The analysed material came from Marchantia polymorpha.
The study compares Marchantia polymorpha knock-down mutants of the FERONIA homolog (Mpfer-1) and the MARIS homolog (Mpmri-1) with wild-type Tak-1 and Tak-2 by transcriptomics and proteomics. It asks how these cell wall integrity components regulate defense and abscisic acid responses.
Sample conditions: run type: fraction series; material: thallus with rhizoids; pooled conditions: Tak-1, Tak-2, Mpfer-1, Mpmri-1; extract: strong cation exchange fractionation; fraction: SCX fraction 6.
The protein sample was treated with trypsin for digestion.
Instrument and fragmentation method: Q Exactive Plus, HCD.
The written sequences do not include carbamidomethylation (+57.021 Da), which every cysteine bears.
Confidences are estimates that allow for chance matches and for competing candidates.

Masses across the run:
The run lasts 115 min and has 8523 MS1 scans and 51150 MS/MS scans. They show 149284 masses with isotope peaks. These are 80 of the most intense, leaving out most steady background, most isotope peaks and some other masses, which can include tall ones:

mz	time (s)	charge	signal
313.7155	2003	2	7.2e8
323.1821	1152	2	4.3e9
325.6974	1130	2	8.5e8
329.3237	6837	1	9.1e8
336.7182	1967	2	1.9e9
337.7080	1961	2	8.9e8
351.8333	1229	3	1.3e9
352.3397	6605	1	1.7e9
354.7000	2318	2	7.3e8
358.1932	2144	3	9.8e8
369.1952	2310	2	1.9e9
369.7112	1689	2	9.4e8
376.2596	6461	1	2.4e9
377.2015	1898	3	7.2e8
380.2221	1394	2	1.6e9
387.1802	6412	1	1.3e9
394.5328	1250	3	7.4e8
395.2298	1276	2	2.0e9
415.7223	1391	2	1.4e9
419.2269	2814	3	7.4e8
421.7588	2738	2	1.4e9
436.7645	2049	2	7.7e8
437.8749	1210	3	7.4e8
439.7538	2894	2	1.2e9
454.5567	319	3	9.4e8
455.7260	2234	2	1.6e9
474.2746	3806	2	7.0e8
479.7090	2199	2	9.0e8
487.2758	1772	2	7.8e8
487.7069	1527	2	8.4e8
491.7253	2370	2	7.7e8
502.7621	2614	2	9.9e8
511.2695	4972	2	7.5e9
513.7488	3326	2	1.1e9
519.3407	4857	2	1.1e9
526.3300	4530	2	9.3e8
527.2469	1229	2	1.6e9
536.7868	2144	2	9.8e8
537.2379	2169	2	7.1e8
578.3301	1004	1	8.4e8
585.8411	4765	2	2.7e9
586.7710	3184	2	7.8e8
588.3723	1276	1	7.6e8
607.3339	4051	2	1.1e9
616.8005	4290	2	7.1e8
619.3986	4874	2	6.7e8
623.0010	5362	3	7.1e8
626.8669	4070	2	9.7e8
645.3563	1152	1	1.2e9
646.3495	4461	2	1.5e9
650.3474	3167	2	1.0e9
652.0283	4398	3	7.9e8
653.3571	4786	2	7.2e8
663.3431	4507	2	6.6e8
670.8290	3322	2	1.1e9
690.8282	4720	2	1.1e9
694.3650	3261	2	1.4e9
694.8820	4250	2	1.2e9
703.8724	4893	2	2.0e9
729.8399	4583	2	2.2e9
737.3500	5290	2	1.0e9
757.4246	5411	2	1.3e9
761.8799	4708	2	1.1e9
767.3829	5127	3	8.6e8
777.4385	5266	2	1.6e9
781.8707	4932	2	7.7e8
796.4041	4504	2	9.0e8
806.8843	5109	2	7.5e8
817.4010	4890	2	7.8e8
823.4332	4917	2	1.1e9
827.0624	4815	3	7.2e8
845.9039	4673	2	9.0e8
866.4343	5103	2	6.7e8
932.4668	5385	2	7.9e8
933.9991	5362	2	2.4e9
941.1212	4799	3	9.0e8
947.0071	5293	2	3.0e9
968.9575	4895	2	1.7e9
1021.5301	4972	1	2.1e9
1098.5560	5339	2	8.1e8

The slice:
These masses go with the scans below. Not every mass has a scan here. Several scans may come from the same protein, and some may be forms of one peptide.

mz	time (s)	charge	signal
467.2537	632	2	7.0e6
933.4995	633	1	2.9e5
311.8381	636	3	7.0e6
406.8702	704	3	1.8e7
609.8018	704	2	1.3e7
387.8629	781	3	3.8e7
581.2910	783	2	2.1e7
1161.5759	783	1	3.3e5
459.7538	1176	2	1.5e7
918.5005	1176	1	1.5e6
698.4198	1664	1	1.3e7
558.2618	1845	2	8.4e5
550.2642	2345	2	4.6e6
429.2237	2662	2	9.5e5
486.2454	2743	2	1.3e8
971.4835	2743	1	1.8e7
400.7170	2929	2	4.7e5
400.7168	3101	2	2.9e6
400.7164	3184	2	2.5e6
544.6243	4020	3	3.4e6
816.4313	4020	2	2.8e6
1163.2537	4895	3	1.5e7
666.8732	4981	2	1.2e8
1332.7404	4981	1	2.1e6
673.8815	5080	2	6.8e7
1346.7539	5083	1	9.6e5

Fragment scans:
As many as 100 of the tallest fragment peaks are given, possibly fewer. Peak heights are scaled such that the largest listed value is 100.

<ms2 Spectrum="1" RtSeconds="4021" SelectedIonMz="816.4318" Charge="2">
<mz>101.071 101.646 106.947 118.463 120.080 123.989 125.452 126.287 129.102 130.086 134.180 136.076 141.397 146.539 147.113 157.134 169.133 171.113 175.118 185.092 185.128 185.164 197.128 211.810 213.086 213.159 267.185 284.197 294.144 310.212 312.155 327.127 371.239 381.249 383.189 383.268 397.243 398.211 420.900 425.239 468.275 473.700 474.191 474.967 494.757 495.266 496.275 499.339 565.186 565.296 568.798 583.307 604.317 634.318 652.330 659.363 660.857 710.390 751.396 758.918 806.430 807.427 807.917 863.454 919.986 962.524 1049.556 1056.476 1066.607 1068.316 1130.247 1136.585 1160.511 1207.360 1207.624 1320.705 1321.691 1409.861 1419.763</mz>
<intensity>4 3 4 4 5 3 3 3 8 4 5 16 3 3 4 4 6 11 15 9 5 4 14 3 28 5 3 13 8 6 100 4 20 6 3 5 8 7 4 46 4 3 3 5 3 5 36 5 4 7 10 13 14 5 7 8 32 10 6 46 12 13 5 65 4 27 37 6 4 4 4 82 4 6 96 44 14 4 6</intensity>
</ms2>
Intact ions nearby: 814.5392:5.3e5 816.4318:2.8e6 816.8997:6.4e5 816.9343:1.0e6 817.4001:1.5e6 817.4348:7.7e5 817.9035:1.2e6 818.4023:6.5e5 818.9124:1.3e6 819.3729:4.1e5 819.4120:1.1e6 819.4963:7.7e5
Peptide: DPVLASSVGFCKPVR
Estimated confidence: 99%
Protein: Tyrosinase copper-binding domain-containing protein (Mp_5g21450, A0AAF6BKR9)
Assigned peaks:
mz,ion
120.080,imm. F
157.134,internal LA-CO
169.133,internal PV-CO
175.118,y1
185.092,a2
185.128,internal LA
185.164,internal VL-CO
197.128,internal PV
213.086,b2
213.159,internal VL
284.197,internal VLA
294.144,b3-H2O
310.212,internal PVL
312.155,b3
371.239,y3
381.249,internal PVLA
397.243,a4
425.239,b4
496.275,b5
499.339,y4
565.296,b6-H2O
568.798,y10++
583.307,b6
604.317,y11++
652.330,b7-H2O
659.363,y5
660.857,y12++
710.390,y13++
751.396,b8-H2O
758.918,y14++
806.430,y6
807.427,p-H2O++
807.917,p-NH3++
863.454,y7
962.524,y8
1049.556,y9
1136.585,y10
1207.624,y11
1320.705,y12
1419.763,y13

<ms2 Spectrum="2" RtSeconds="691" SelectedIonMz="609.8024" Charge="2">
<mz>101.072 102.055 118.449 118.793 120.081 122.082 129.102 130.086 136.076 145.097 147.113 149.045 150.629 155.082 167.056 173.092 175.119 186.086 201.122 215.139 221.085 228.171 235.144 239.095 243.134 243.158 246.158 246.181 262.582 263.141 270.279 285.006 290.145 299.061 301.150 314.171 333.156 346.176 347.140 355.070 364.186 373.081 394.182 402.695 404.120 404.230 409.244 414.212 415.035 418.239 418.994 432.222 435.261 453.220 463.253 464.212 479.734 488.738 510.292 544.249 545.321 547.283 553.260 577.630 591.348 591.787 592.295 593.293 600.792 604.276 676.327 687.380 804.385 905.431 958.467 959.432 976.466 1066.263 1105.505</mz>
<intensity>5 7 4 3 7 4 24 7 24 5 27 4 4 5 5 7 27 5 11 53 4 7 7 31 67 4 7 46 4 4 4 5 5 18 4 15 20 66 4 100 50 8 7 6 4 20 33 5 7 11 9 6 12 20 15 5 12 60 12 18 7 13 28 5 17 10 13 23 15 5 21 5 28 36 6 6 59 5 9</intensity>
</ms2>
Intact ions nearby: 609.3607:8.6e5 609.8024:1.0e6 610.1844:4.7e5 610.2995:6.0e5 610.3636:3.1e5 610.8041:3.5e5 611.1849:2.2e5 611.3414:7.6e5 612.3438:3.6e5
Peptide: LEATQEEKDR
Estimated confidence: 99%
Protein: a variant or close relative of Tyrosinase copper-binding domain-containing protein (Mp_5g21450, A0AAF6BKR9)
Assigned peaks:
mz,ion
101.072,imm. Q
102.055,imm. E
145.097,internal AT-CO
155.082,internal AT-H2O
173.092,internal AT
175.119,y1
215.139,a2
243.134,b2
290.145,y2
301.150,internal ATQ
314.171,b3
394.182,y6-NH3++
402.695,y6++
418.239,y3
453.220,y7++
479.734,y8-H2O++
488.738,y8++
544.249,y9-H2O++
547.283,y4
553.260,y9++
600.792,p-H2O++
676.327,y5
804.385,y6
905.431,y7
958.467,y8-H2O
976.466,y8
1105.505,y9

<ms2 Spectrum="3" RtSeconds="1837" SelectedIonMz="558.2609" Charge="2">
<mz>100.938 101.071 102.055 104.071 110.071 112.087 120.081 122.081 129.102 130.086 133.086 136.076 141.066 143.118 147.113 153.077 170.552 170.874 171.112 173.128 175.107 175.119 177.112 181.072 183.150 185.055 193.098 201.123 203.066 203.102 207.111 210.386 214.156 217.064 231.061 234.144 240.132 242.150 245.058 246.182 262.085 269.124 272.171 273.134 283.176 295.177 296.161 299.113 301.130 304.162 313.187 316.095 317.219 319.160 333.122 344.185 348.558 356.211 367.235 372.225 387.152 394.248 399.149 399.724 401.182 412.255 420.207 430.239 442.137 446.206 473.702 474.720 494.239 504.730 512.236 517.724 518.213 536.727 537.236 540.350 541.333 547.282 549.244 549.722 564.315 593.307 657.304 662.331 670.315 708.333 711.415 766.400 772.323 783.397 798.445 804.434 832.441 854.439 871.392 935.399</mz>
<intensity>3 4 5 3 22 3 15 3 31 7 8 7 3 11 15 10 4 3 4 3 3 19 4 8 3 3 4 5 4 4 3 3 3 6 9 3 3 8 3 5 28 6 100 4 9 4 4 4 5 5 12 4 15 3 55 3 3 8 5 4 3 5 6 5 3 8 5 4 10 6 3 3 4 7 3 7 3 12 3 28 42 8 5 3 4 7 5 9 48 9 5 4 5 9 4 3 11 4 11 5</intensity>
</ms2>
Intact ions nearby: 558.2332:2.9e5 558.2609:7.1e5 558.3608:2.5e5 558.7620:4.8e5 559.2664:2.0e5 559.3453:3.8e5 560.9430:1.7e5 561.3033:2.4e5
Peptide: M[Oxidation]NALPADDPR
Estimated confidence: 99%
Protein: Tyrosinase copper-binding domain-containing protein (Mp_5g21450, A0AAF6BKR9)
Assigned peaks:
mz,ion
112.087,imm. R-NH3
175.119,y1
245.058,b2-NH3
262.085,b2
269.124,b3-CH4SO
272.171,y2
316.095,b3-NH3
333.122,b3
399.149,internal PADD
446.206,b4
670.315,y6
783.397,y7
854.439,y8

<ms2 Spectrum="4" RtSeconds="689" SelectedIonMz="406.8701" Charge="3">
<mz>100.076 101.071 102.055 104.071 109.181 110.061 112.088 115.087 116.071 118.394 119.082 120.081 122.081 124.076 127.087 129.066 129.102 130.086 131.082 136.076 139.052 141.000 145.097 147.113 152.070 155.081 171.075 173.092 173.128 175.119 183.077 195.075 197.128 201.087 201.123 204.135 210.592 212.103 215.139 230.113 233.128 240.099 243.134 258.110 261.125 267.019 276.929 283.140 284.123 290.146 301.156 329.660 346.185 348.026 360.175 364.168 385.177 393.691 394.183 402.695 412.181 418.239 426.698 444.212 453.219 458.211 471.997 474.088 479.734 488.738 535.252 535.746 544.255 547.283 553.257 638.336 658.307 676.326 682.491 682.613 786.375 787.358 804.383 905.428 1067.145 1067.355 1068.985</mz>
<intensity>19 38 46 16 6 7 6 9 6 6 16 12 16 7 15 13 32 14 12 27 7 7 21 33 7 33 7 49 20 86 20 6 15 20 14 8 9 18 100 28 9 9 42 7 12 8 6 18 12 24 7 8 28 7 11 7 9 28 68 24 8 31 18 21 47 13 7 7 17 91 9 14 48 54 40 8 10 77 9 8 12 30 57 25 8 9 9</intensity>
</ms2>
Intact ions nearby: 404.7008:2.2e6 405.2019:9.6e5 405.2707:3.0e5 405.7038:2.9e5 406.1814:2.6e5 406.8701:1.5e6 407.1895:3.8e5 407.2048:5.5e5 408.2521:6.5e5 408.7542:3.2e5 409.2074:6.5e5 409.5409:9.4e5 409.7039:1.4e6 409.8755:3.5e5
Same neutral mass as scan 2, at another charge and at about the same time. The peaks in common include scan 2's y4, y5, y6, y6++, y7, y7++, y8++ and y9++.
Peptide: LEATQEEKDR
Estimated confidence: 99%
Protein: a variant or close relative of Tyrosinase copper-binding domain-containing protein (Mp_5g21450, A0AAF6BKR9)
Assigned peaks:
mz,ion
101.071,imm. Q
102.055,imm. E
112.088,imm. R-NH3
145.097,internal AT-CO
155.081,internal AT-H2O
173.092,internal AT
175.119,y1
183.077,internal EA-H2O
201.087,internal EA
212.103,internal TQ-H2O
215.139,a2
230.113,internal TQ
240.099,internal QE-H2O
243.134,b2
258.110,internal QE
290.146,y2
329.660,y5-H2O++
393.691,y6-H2O++
394.183,y6-NH3++
402.695,y6++
418.239,y3
444.212,y7-H2O++
453.219,y7++
479.734,y8-H2O++
488.738,y8++
544.255,y9-H2O++
547.283,y4
553.257,y9++
676.326,y5
786.375,y6-H2O
787.358,y6-NH3
804.383,y6
905.428,y7

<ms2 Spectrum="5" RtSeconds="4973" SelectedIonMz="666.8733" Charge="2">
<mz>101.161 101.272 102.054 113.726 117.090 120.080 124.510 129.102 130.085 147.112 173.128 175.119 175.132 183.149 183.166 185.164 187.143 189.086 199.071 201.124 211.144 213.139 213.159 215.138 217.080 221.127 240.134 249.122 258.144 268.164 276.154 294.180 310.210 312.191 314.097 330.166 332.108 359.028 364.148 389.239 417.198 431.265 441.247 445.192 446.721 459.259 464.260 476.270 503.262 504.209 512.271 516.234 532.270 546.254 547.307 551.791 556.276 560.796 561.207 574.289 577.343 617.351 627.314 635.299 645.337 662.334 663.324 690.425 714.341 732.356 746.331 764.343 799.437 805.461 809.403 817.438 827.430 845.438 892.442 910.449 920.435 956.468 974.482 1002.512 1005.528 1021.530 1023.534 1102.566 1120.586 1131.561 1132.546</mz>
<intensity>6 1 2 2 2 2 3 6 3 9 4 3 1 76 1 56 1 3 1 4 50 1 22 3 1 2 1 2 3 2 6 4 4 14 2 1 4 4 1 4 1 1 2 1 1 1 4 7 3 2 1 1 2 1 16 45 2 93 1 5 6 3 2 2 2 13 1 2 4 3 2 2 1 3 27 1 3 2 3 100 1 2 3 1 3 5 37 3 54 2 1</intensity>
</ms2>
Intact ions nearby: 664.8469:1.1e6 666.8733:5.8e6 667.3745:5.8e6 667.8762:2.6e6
Peptide: VLPLTFDASLEK
Estimated confidence: 99%
Protein: Tyrosinase copper-binding domain-containing protein (Mp_5g21450, A0AAF6BKR9)
Assigned peaks:
mz,ion
102.054,imm. E
120.080,imm. F
129.102,y1-H2O
130.085,y1-NH3
147.112,y1
173.128,internal SL-CO
183.149,internal LP-CO
185.164,a2
187.143,internal LT-CO
201.124,internal SL
211.144,internal LP
213.159,b2
215.138,internal LT
221.127,internal TF-CO
249.122,internal TF
258.144,y2-H2O
276.154,y2
294.180,internal PLT-H2O
310.210,b3
312.191,internal PLT
330.166,internal SLE
364.148,internal TFD
389.239,y3
446.721,y8-H2O++
459.259,internal PLTF
476.270,y4
503.262,y9-H2O++
512.271,y9++
547.307,y5
551.791,y10-H2O++
560.796,y10++
574.289,internal PLTFD
662.334,y6
809.403,y7
892.442,y8-H2O
910.449,y8
1005.528,y9-H2O
1023.534,y9
1102.566,y10-H2O
1120.586,y10

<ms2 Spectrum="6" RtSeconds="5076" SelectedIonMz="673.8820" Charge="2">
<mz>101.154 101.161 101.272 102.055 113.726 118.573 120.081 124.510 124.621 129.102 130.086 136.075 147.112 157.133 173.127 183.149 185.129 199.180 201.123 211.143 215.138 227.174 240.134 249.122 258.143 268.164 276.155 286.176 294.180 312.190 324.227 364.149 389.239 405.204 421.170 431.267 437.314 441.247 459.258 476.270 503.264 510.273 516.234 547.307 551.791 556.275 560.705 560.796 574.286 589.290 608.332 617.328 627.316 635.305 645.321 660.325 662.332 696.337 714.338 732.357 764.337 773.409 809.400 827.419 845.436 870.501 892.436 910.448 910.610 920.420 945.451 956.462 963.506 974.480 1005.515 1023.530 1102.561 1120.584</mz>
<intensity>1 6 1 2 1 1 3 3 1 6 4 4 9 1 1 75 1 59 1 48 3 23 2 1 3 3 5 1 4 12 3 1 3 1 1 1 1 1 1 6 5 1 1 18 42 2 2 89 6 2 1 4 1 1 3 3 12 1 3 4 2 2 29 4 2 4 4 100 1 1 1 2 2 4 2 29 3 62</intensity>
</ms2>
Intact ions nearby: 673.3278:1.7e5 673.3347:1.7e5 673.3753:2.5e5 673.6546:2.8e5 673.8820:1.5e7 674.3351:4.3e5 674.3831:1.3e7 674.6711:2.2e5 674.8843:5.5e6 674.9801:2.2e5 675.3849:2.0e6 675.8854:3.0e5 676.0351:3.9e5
Peptide: ILPLTFDASLEK
Estimated confidence: 99%
Protein: a variant or close relative of Tyrosinase copper-binding domain-containing protein (Mp_5g21450, A0AAF6BKR9)
Assigned peaks:
mz,ion
102.055,imm. E
120.081,imm. F
129.102,y1-H2O
130.086,y1-NH3
147.112,y1
173.127,internal SL-CO
183.149,internal LP-CO
199.180,a2
201.123,internal SL
211.143,internal LP
215.138,internal LT
227.174,b2
249.122,internal TF
258.143,y2-H2O
276.155,y2
294.180,internal PLT-H2O
312.190,internal PLT
324.227,b3
364.149,internal TFD
389.239,y3
405.204,y7++
421.170,internal FDAS
437.314,b4
459.258,internal PLTF
476.270,y4
503.264,y9-H2O++
547.307,y5
551.791,y10-H2O++
560.796,y10++
574.286,internal PLTFD
608.332,y11-H2O++
645.321,internal PLTFDA
662.332,y6
809.400,y7
892.436,y8-H2O
910.448,y8
1005.515,y9-H2O
1023.530,y9
1120.584,y10

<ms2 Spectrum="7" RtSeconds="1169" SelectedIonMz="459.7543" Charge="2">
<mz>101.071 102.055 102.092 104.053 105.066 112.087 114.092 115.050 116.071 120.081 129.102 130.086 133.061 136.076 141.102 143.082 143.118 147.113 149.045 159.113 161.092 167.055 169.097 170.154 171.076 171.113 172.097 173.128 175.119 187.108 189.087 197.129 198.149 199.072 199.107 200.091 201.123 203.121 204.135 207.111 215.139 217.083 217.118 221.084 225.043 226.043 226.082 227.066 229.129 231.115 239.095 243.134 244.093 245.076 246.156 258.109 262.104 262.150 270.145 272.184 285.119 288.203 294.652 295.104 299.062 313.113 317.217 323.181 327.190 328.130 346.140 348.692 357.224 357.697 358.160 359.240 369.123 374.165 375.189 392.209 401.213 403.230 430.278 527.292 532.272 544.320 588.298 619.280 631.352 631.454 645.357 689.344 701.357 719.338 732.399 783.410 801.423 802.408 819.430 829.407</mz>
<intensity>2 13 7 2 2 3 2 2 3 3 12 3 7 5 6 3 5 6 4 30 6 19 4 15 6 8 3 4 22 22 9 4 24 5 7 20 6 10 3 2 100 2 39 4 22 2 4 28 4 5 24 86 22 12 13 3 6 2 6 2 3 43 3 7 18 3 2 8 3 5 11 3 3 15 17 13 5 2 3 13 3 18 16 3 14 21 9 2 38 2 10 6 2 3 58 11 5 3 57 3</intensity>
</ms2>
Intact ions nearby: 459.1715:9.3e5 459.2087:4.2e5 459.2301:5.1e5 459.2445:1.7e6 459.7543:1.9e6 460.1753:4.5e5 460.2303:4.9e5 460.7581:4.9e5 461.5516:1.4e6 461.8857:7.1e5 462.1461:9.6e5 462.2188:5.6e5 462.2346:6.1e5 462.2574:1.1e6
Peptide: VSTSNAIAR
Estimated confidence: 99%
Protein: a variant or close relative of Tyrosinase copper-binding domain-containing protein (Mp_5g21450, A0AAF6BKR9)
Assigned peaks:
mz,ion
112.087,imm. R-NH3
159.113,a2
169.097,b2-H2O
175.119,y1
187.108,b2
229.129,y2-NH3
246.156,y2
270.145,b3-H2O
357.697,y7-H2O++
359.240,y3
374.165,internal TSNA
375.189,b4
401.213,y8-H2O++
430.278,y4
527.292,y5-NH3
544.320,y5
631.352,y6
732.399,y7
801.423,y8-H2O
802.408,y8-NH3
819.430,y8

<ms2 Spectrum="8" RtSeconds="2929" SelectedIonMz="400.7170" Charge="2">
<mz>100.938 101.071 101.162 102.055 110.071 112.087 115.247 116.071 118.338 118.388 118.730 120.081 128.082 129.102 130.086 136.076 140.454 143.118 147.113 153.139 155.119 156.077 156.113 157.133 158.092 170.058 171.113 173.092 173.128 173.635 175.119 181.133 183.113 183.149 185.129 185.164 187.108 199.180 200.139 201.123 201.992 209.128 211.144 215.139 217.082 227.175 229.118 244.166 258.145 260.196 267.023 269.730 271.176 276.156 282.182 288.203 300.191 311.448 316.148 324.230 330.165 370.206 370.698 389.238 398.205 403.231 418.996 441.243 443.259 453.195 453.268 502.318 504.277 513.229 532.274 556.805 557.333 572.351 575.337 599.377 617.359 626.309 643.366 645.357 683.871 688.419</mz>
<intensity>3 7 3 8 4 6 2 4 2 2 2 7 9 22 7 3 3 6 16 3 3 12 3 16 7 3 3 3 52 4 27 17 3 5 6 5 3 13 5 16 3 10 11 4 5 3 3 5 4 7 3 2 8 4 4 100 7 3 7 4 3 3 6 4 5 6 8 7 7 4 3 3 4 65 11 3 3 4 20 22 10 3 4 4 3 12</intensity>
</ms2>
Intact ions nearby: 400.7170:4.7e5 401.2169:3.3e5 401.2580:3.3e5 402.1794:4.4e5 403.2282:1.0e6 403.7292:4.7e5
Peptide: not identified

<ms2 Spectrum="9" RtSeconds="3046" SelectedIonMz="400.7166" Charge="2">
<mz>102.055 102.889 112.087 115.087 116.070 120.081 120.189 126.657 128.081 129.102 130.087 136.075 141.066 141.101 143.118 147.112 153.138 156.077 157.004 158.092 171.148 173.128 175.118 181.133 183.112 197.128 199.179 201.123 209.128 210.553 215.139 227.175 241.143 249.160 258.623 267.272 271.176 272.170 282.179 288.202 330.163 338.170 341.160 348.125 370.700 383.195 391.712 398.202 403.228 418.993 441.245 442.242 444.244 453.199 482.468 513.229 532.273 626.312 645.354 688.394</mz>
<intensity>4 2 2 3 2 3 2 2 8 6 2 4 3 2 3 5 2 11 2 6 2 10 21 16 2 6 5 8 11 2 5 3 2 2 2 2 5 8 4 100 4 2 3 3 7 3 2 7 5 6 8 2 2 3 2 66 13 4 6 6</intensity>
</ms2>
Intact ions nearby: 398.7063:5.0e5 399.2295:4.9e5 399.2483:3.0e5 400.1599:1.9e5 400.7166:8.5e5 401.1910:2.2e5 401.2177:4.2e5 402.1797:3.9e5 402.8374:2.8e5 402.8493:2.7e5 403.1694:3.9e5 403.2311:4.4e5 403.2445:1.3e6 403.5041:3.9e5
Peptide: not identified

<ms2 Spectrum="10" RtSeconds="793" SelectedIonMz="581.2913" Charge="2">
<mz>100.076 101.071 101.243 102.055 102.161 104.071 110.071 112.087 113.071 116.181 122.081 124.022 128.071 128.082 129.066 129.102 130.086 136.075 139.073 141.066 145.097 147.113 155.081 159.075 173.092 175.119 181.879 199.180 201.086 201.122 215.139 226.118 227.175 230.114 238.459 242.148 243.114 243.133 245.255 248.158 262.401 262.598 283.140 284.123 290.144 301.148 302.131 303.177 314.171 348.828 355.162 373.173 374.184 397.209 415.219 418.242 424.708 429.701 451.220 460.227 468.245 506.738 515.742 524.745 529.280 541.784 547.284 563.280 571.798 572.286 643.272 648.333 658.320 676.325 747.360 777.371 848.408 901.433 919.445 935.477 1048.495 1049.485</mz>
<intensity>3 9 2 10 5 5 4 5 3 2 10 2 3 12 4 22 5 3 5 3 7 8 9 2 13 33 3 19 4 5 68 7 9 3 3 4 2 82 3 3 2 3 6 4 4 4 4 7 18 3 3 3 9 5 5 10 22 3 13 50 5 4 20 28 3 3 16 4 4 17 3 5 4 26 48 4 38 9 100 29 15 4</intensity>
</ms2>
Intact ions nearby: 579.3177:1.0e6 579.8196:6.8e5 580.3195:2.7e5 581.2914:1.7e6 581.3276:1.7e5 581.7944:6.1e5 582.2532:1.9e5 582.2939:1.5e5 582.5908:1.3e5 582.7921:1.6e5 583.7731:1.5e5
Peptide: LEATAEEKDR
Estimated confidence: 99%
Protein: Tyrosinase copper-binding domain-containing protein (Mp_5g21450, A0AAF6BKR9) (or a close relative)
Assigned peaks:
mz,ion
102.055,imm. E
112.087,imm. R-NH3
145.097,internal AT-CO
155.081,internal AT-H2O
173.092,internal AT
175.119,y1
201.086,internal EA
215.139,a2
243.133,b2
290.144,y2
314.171,b3
355.162,internal EKD-H2O
373.173,internal EKD
374.184,y6++
397.209,b4-H2O
415.219,b4
418.242,y3
424.708,y7++
451.220,y8-H2O++
460.227,y8++
468.245,b5-H2O
515.742,y9-H2O++
524.745,y9++
547.284,y4
572.286,p-H2O++
658.320,y5-H2O
676.325,y5
747.360,y6
848.408,y7
901.433,y8-H2O
919.445,y8
1048.495,y9

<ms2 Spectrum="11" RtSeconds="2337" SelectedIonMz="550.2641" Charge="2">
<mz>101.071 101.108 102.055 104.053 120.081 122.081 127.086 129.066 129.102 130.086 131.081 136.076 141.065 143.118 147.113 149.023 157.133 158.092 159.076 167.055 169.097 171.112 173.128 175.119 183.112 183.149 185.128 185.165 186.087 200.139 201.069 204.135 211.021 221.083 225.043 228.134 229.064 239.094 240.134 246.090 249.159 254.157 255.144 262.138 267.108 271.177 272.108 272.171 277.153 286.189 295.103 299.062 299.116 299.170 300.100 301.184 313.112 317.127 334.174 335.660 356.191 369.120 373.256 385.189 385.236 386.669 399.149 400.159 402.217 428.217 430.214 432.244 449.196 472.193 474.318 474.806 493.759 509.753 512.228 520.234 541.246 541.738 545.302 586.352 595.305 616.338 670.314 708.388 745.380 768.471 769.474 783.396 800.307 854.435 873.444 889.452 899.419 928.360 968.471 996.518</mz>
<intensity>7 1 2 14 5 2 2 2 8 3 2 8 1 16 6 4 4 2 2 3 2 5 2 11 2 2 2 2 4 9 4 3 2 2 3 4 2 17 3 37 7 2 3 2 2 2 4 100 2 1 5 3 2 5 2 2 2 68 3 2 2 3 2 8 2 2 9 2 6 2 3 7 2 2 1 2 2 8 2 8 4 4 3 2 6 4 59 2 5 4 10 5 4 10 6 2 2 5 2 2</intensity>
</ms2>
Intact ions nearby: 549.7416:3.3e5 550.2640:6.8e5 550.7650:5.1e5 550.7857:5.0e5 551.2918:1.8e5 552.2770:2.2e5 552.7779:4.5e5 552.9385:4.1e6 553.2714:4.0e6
Against scan 3, this peptide measures about 15.99 Da lighter. Recurring here: that scan's y1, y2, y6, y7 and y8. Moved by the same mass: that scan's b2 to 246.090, b3 to 317.127, b4 to 430.214.
Peptide: MNALPADDPR
Estimated confidence: 99%
Protein: Tyrosinase copper-binding domain-containing protein (Mp_5g21450, A0AAF6BKR9)
Assigned peaks:
mz,ion
104.053,imm. M
157.133,internal AL-CO
158.092,y1-NH3
169.097,internal PA
175.119,y1
185.128,internal AL
186.087,internal NA
229.064,b2-NH3
246.090,b2
255.144,y2-NH3
272.171,y2
299.116,b3-H2O
299.170,internal NAL
300.100,b3-NH3
317.127,b3
335.660,y6++
399.149,internal PADD
402.217,a4
430.214,b4
670.314,y6
783.396,y7
854.435,y8
968.471,y9
Probably mixed in: NLQEAGDVVR, charge 2, m/z 550.79; its peaks: b2 228.134, b3 356.191, y3 373.256, y5 545.302, y6 616.338, y7 745.380, y8 873.444

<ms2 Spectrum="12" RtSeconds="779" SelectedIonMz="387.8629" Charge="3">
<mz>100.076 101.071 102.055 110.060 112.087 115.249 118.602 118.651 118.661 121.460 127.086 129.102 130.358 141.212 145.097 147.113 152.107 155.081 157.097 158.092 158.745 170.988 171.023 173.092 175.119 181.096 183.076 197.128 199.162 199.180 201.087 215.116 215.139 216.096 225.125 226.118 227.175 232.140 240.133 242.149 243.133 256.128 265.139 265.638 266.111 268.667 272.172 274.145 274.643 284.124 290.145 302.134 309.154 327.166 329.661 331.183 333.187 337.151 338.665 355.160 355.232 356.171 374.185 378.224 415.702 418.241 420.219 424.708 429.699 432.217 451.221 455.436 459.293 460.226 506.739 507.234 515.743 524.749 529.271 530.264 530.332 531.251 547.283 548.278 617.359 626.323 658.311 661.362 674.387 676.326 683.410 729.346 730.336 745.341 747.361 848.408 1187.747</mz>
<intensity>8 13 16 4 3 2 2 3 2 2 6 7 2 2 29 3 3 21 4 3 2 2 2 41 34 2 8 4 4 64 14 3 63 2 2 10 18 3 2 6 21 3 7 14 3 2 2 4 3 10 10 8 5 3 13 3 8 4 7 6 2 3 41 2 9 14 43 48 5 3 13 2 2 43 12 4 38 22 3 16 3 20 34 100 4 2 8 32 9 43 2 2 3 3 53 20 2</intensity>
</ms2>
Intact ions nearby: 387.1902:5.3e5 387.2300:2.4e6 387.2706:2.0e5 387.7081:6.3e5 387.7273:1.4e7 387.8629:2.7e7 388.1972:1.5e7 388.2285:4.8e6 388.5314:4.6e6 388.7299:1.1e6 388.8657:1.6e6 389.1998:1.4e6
The same neutral mass as scan 10, in a different charge state and at about the same time. Recurring here: scan 10's y4, y5, y6, y6++, y7, y7++, y8++ and y9++.
Peptide: LEATAEEKDR
Estimated confidence: 99%
Protein: Tyrosinase copper-binding domain-containing protein (Mp_5g21450, A0AAF6BKR9) (or a close relative)
Assigned peaks:
mz,ion
102.055,imm. E
112.087,imm. R-NH3
145.097,internal AT-CO
155.081,internal AT-H2O
158.092,y1-NH3
173.092,internal AT
175.119,y1
183.076,internal EA-H2O
201.087,internal EA
215.139,a2
225.125,b2-H2O
243.133,b2
265.139,y4-H2O++
274.145,y4++
284.124,internal EAT-H2O
290.145,y2
302.134,internal EAT
329.661,y5-H2O++
338.665,y5++
374.185,y6++
415.702,y7-H2O++
418.241,y3
424.708,y7++
451.221,y8-H2O++
460.226,y8++
515.743,y9-H2O++
524.749,y9++
529.271,y4-H2O
547.283,y4
658.311,y5-H2O
676.326,y5
729.346,y6-H2O
730.336,y6-NH3
747.361,y6
848.408,y7

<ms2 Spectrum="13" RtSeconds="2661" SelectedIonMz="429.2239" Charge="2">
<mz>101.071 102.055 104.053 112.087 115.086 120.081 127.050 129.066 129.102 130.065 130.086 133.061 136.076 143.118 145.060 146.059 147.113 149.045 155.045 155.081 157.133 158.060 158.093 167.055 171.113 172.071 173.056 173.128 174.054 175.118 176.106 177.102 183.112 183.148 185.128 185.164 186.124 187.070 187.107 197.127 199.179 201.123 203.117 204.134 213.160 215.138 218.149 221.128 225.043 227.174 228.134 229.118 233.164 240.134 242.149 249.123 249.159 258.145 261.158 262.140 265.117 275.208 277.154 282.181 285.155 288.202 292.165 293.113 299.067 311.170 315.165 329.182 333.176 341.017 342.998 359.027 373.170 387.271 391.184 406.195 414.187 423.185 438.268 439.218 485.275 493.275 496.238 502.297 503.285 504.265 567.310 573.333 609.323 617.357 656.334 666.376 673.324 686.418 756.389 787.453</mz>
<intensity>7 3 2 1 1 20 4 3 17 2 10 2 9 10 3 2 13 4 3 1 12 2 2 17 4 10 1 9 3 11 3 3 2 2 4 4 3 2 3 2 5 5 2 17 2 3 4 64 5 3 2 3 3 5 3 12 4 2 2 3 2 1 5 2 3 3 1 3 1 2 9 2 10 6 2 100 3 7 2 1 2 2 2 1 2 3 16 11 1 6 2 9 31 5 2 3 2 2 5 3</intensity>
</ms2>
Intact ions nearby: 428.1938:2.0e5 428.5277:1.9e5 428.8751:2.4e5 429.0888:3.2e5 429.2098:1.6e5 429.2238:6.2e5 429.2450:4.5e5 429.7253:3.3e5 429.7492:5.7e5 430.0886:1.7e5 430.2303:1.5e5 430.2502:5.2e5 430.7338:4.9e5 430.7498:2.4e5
Peptide: TFLYEGK
Estimated confidence: 99%
Protein: Tyrosinase copper-binding domain-containing protein (Mp_5g21450, A0AAF6BKR9)
Assigned peaks:
mz,ion
102.055,imm. E
120.081,imm. F
129.102,y1-H2O
130.086,y1-NH3
136.076,imm. Y
147.113,y1
186.124,y2-H2O
187.107,y2-NH3
204.134,y2
221.128,a2
249.123,b2
315.165,y3-H2O
333.176,y3
406.195,internal LYE
496.238,y4
609.323,y5
756.389,y6

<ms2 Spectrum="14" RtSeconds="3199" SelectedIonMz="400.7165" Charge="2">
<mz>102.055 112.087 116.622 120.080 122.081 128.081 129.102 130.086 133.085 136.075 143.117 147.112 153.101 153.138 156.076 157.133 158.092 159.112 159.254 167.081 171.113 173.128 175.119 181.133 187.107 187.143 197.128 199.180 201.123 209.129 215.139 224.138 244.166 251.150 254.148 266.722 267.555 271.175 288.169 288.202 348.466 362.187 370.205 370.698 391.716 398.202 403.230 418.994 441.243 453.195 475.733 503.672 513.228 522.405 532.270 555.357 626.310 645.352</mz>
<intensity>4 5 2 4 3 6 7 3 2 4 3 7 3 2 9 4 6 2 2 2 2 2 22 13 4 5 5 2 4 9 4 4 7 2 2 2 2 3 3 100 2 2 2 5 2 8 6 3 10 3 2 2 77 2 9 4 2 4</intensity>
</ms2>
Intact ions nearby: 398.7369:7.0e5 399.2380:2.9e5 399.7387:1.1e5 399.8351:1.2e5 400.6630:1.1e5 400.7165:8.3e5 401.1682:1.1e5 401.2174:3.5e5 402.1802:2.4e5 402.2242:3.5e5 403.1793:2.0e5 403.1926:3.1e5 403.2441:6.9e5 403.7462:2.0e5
Peptide: not identified

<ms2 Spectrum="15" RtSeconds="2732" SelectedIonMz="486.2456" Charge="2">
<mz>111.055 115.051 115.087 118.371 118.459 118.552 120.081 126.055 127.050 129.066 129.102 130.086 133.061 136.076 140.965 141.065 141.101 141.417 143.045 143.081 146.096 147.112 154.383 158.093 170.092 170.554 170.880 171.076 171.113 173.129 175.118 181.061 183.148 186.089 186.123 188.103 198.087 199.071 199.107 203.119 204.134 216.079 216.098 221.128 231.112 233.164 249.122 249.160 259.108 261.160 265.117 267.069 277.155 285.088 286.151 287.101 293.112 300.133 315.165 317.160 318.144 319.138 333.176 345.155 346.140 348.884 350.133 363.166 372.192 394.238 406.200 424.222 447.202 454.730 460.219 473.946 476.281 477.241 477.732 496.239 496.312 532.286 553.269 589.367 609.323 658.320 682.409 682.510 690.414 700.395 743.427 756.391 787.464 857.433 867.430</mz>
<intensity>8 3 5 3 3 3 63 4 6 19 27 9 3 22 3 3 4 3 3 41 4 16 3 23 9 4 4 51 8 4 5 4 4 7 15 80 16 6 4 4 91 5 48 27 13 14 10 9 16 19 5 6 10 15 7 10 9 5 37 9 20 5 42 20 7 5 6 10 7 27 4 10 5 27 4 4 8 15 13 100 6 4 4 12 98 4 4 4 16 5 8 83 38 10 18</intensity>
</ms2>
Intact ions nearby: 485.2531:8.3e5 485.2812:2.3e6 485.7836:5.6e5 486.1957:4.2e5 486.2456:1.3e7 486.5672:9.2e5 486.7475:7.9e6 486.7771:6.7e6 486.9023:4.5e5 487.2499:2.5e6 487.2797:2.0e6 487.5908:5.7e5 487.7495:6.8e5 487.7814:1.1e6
Against scan 13, this peptide measures about 114.04 Da heavier. The peaks in common include that scan's y1, y2, y3, y4, y5 and y6. Shifted by that mass: that scan's b2 to 363.166 (b3 here).
Peptide: NTFLYEGK
Estimated confidence: 99%
Protein: Tyrosinase copper-binding domain-containing protein (Mp_5g21450, A0AAF6BKR9)
Assigned peaks:
mz,ion
120.081,imm. F
129.102,y1-H2O
130.086,y1-NH3
136.076,imm. Y
147.112,y1
186.123,y2-H2O
188.103,a2
198.087,b2-H2O
199.071,b2-NH3
204.134,y2
216.098,b2
221.128,internal TF-CO
231.112,internal TF-H2O
233.164,internal FL-CO
249.122,internal TF
249.160,internal LY-CO
261.160,internal FL
265.117,internal YE-CO
277.155,internal LY
293.112,internal YE
315.165,y3-H2O
333.176,y3
345.155,b3-H2O
346.140,b3-NH3
350.133,internal YEG
363.166,b3
406.200,internal LYE
424.222,internal FLY
477.241,p-H2O++
477.732,p-NH3++
496.239,y4
609.323,y5
756.391,y6
857.433,y7
Probably mixed in: NAPTLTSIR, charge 2, m/z 486.78; its peaks: y1 175.118, b2 186.089, y4 476.281, y5 589.367, y6 690.414, y7 787.464

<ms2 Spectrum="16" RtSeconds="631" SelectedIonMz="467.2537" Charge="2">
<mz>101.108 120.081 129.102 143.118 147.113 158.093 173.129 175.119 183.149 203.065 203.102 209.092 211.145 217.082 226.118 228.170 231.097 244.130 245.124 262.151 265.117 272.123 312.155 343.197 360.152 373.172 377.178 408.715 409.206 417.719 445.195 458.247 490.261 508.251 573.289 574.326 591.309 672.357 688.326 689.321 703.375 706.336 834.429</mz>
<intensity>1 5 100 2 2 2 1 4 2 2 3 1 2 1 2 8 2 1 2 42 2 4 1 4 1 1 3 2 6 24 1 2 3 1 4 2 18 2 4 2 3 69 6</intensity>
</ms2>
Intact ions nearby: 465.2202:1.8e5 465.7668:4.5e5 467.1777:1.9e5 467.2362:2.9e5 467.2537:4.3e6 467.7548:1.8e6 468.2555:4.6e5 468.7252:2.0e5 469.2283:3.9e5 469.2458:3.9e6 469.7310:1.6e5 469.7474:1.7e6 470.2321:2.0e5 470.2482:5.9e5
Peptide: VKDTLDSR
Estimated confidence: 99%
Protein: a variant or close relative of Tyrosinase copper-binding domain-containing protein (Mp_5g21450, A0AAF6BKR9)
Assigned peaks:
mz,ion
101.108,imm. K
158.093,y1-NH3
175.119,y1
203.065,internal DS
211.145,b2-NH3
217.082,internal DT
228.170,b2
244.130,internal KD
245.124,y2-NH3
262.151,y2
343.197,b3
360.152,y3-NH3
377.178,y3
408.715,y7-H2O++
409.206,y7-NH3++
417.719,y7++
445.195,internal DTLD
458.247,p-H2O++
490.261,y4
591.309,y5
672.357,b6
688.326,y6-H2O
706.336,y6
834.429,y7

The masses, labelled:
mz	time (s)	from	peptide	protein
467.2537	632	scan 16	VKDTLDSR	a variant or close relative of Tyrosinase copper-binding domain-containing protein (A0AAF6BKR9)
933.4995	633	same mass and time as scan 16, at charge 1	VKDTLDSR	a variant or close relative of Tyrosinase copper-binding domain-containing protein (A0AAF6BKR9)
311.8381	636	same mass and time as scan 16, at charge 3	VKDTLDSR	a variant or close relative of Tyrosinase copper-binding domain-containing protein (A0AAF6BKR9)
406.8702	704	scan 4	LEATQEEKDR	a variant or close relative of Tyrosinase copper-binding domain-containing protein (A0AAF6BKR9)
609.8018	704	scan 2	LEATQEEKDR	a variant or close relative of Tyrosinase copper-binding domain-containing protein (A0AAF6BKR9)
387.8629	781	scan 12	LEATAEEKDR	Tyrosinase copper-binding domain-containing protein (A0AAF6BKR9) (or a close relative)
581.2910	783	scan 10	LEATAEEKDR	Tyrosinase copper-binding domain-containing protein (A0AAF6BKR9) (or a close relative)
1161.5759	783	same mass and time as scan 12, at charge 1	LEATAEEKDR	Tyrosinase copper-binding domain-containing protein (A0AAF6BKR9) (or a close relative)
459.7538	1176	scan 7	VSTSNAIAR	a variant or close relative of Tyrosinase copper-binding domain-containing protein (A0AAF6BKR9)
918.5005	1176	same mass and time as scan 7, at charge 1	VSTSNAIAR	a variant or close relative of Tyrosinase copper-binding domain-containing protein (A0AAF6BKR9)
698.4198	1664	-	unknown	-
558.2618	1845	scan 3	M[Oxidation]NALPADDPR	Tyrosinase copper-binding domain-containing protein (A0AAF6BKR9)
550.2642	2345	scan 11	MNALPADDPR	Tyrosinase copper-binding domain-containing protein (A0AAF6BKR9)
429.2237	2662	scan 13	TFLYEGK	Tyrosinase copper-binding domain-containing protein (A0AAF6BKR9)
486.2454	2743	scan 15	NTFLYEGK	Tyrosinase copper-binding domain-containing protein (A0AAF6BKR9)
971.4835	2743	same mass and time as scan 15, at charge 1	NTFLYEGK	Tyrosinase copper-binding domain-containing protein (A0AAF6BKR9)
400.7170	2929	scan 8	unknown	-
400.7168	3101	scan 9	unknown	-
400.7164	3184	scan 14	unknown	-
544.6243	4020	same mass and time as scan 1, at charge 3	DPVLASSVGFCKPVR	Tyrosinase copper-binding domain-containing protein (A0AAF6BKR9)
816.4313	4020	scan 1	DPVLASSVGFCKPVR	Tyrosinase copper-binding domain-containing protein (A0AAF6BKR9)
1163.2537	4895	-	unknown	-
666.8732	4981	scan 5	VLPLTFDASLEK	Tyrosinase copper-binding domain-containing protein (A0AAF6BKR9)
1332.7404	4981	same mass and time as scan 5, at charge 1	VLPLTFDASLEK	Tyrosinase copper-binding domain-containing protein (A0AAF6BKR9)
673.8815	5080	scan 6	ILPLTFDASLEK	a variant or close relative of Tyrosinase copper-binding domain-containing protein (A0AAF6BKR9)
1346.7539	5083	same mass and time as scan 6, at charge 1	ILPLTFDASLEK	a variant or close relative of Tyrosinase copper-binding domain-containing protein (A0AAF6BKR9)

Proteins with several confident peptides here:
- Scans 1, 2, 3, 4, 5, 6, 7, 10, 11, 12, 13, 15 and 16: 10 peptides of Tyrosinase copper-binding domain-containing protein (Mp_5g21450, A0AAF6BKR9) or of its close relatives.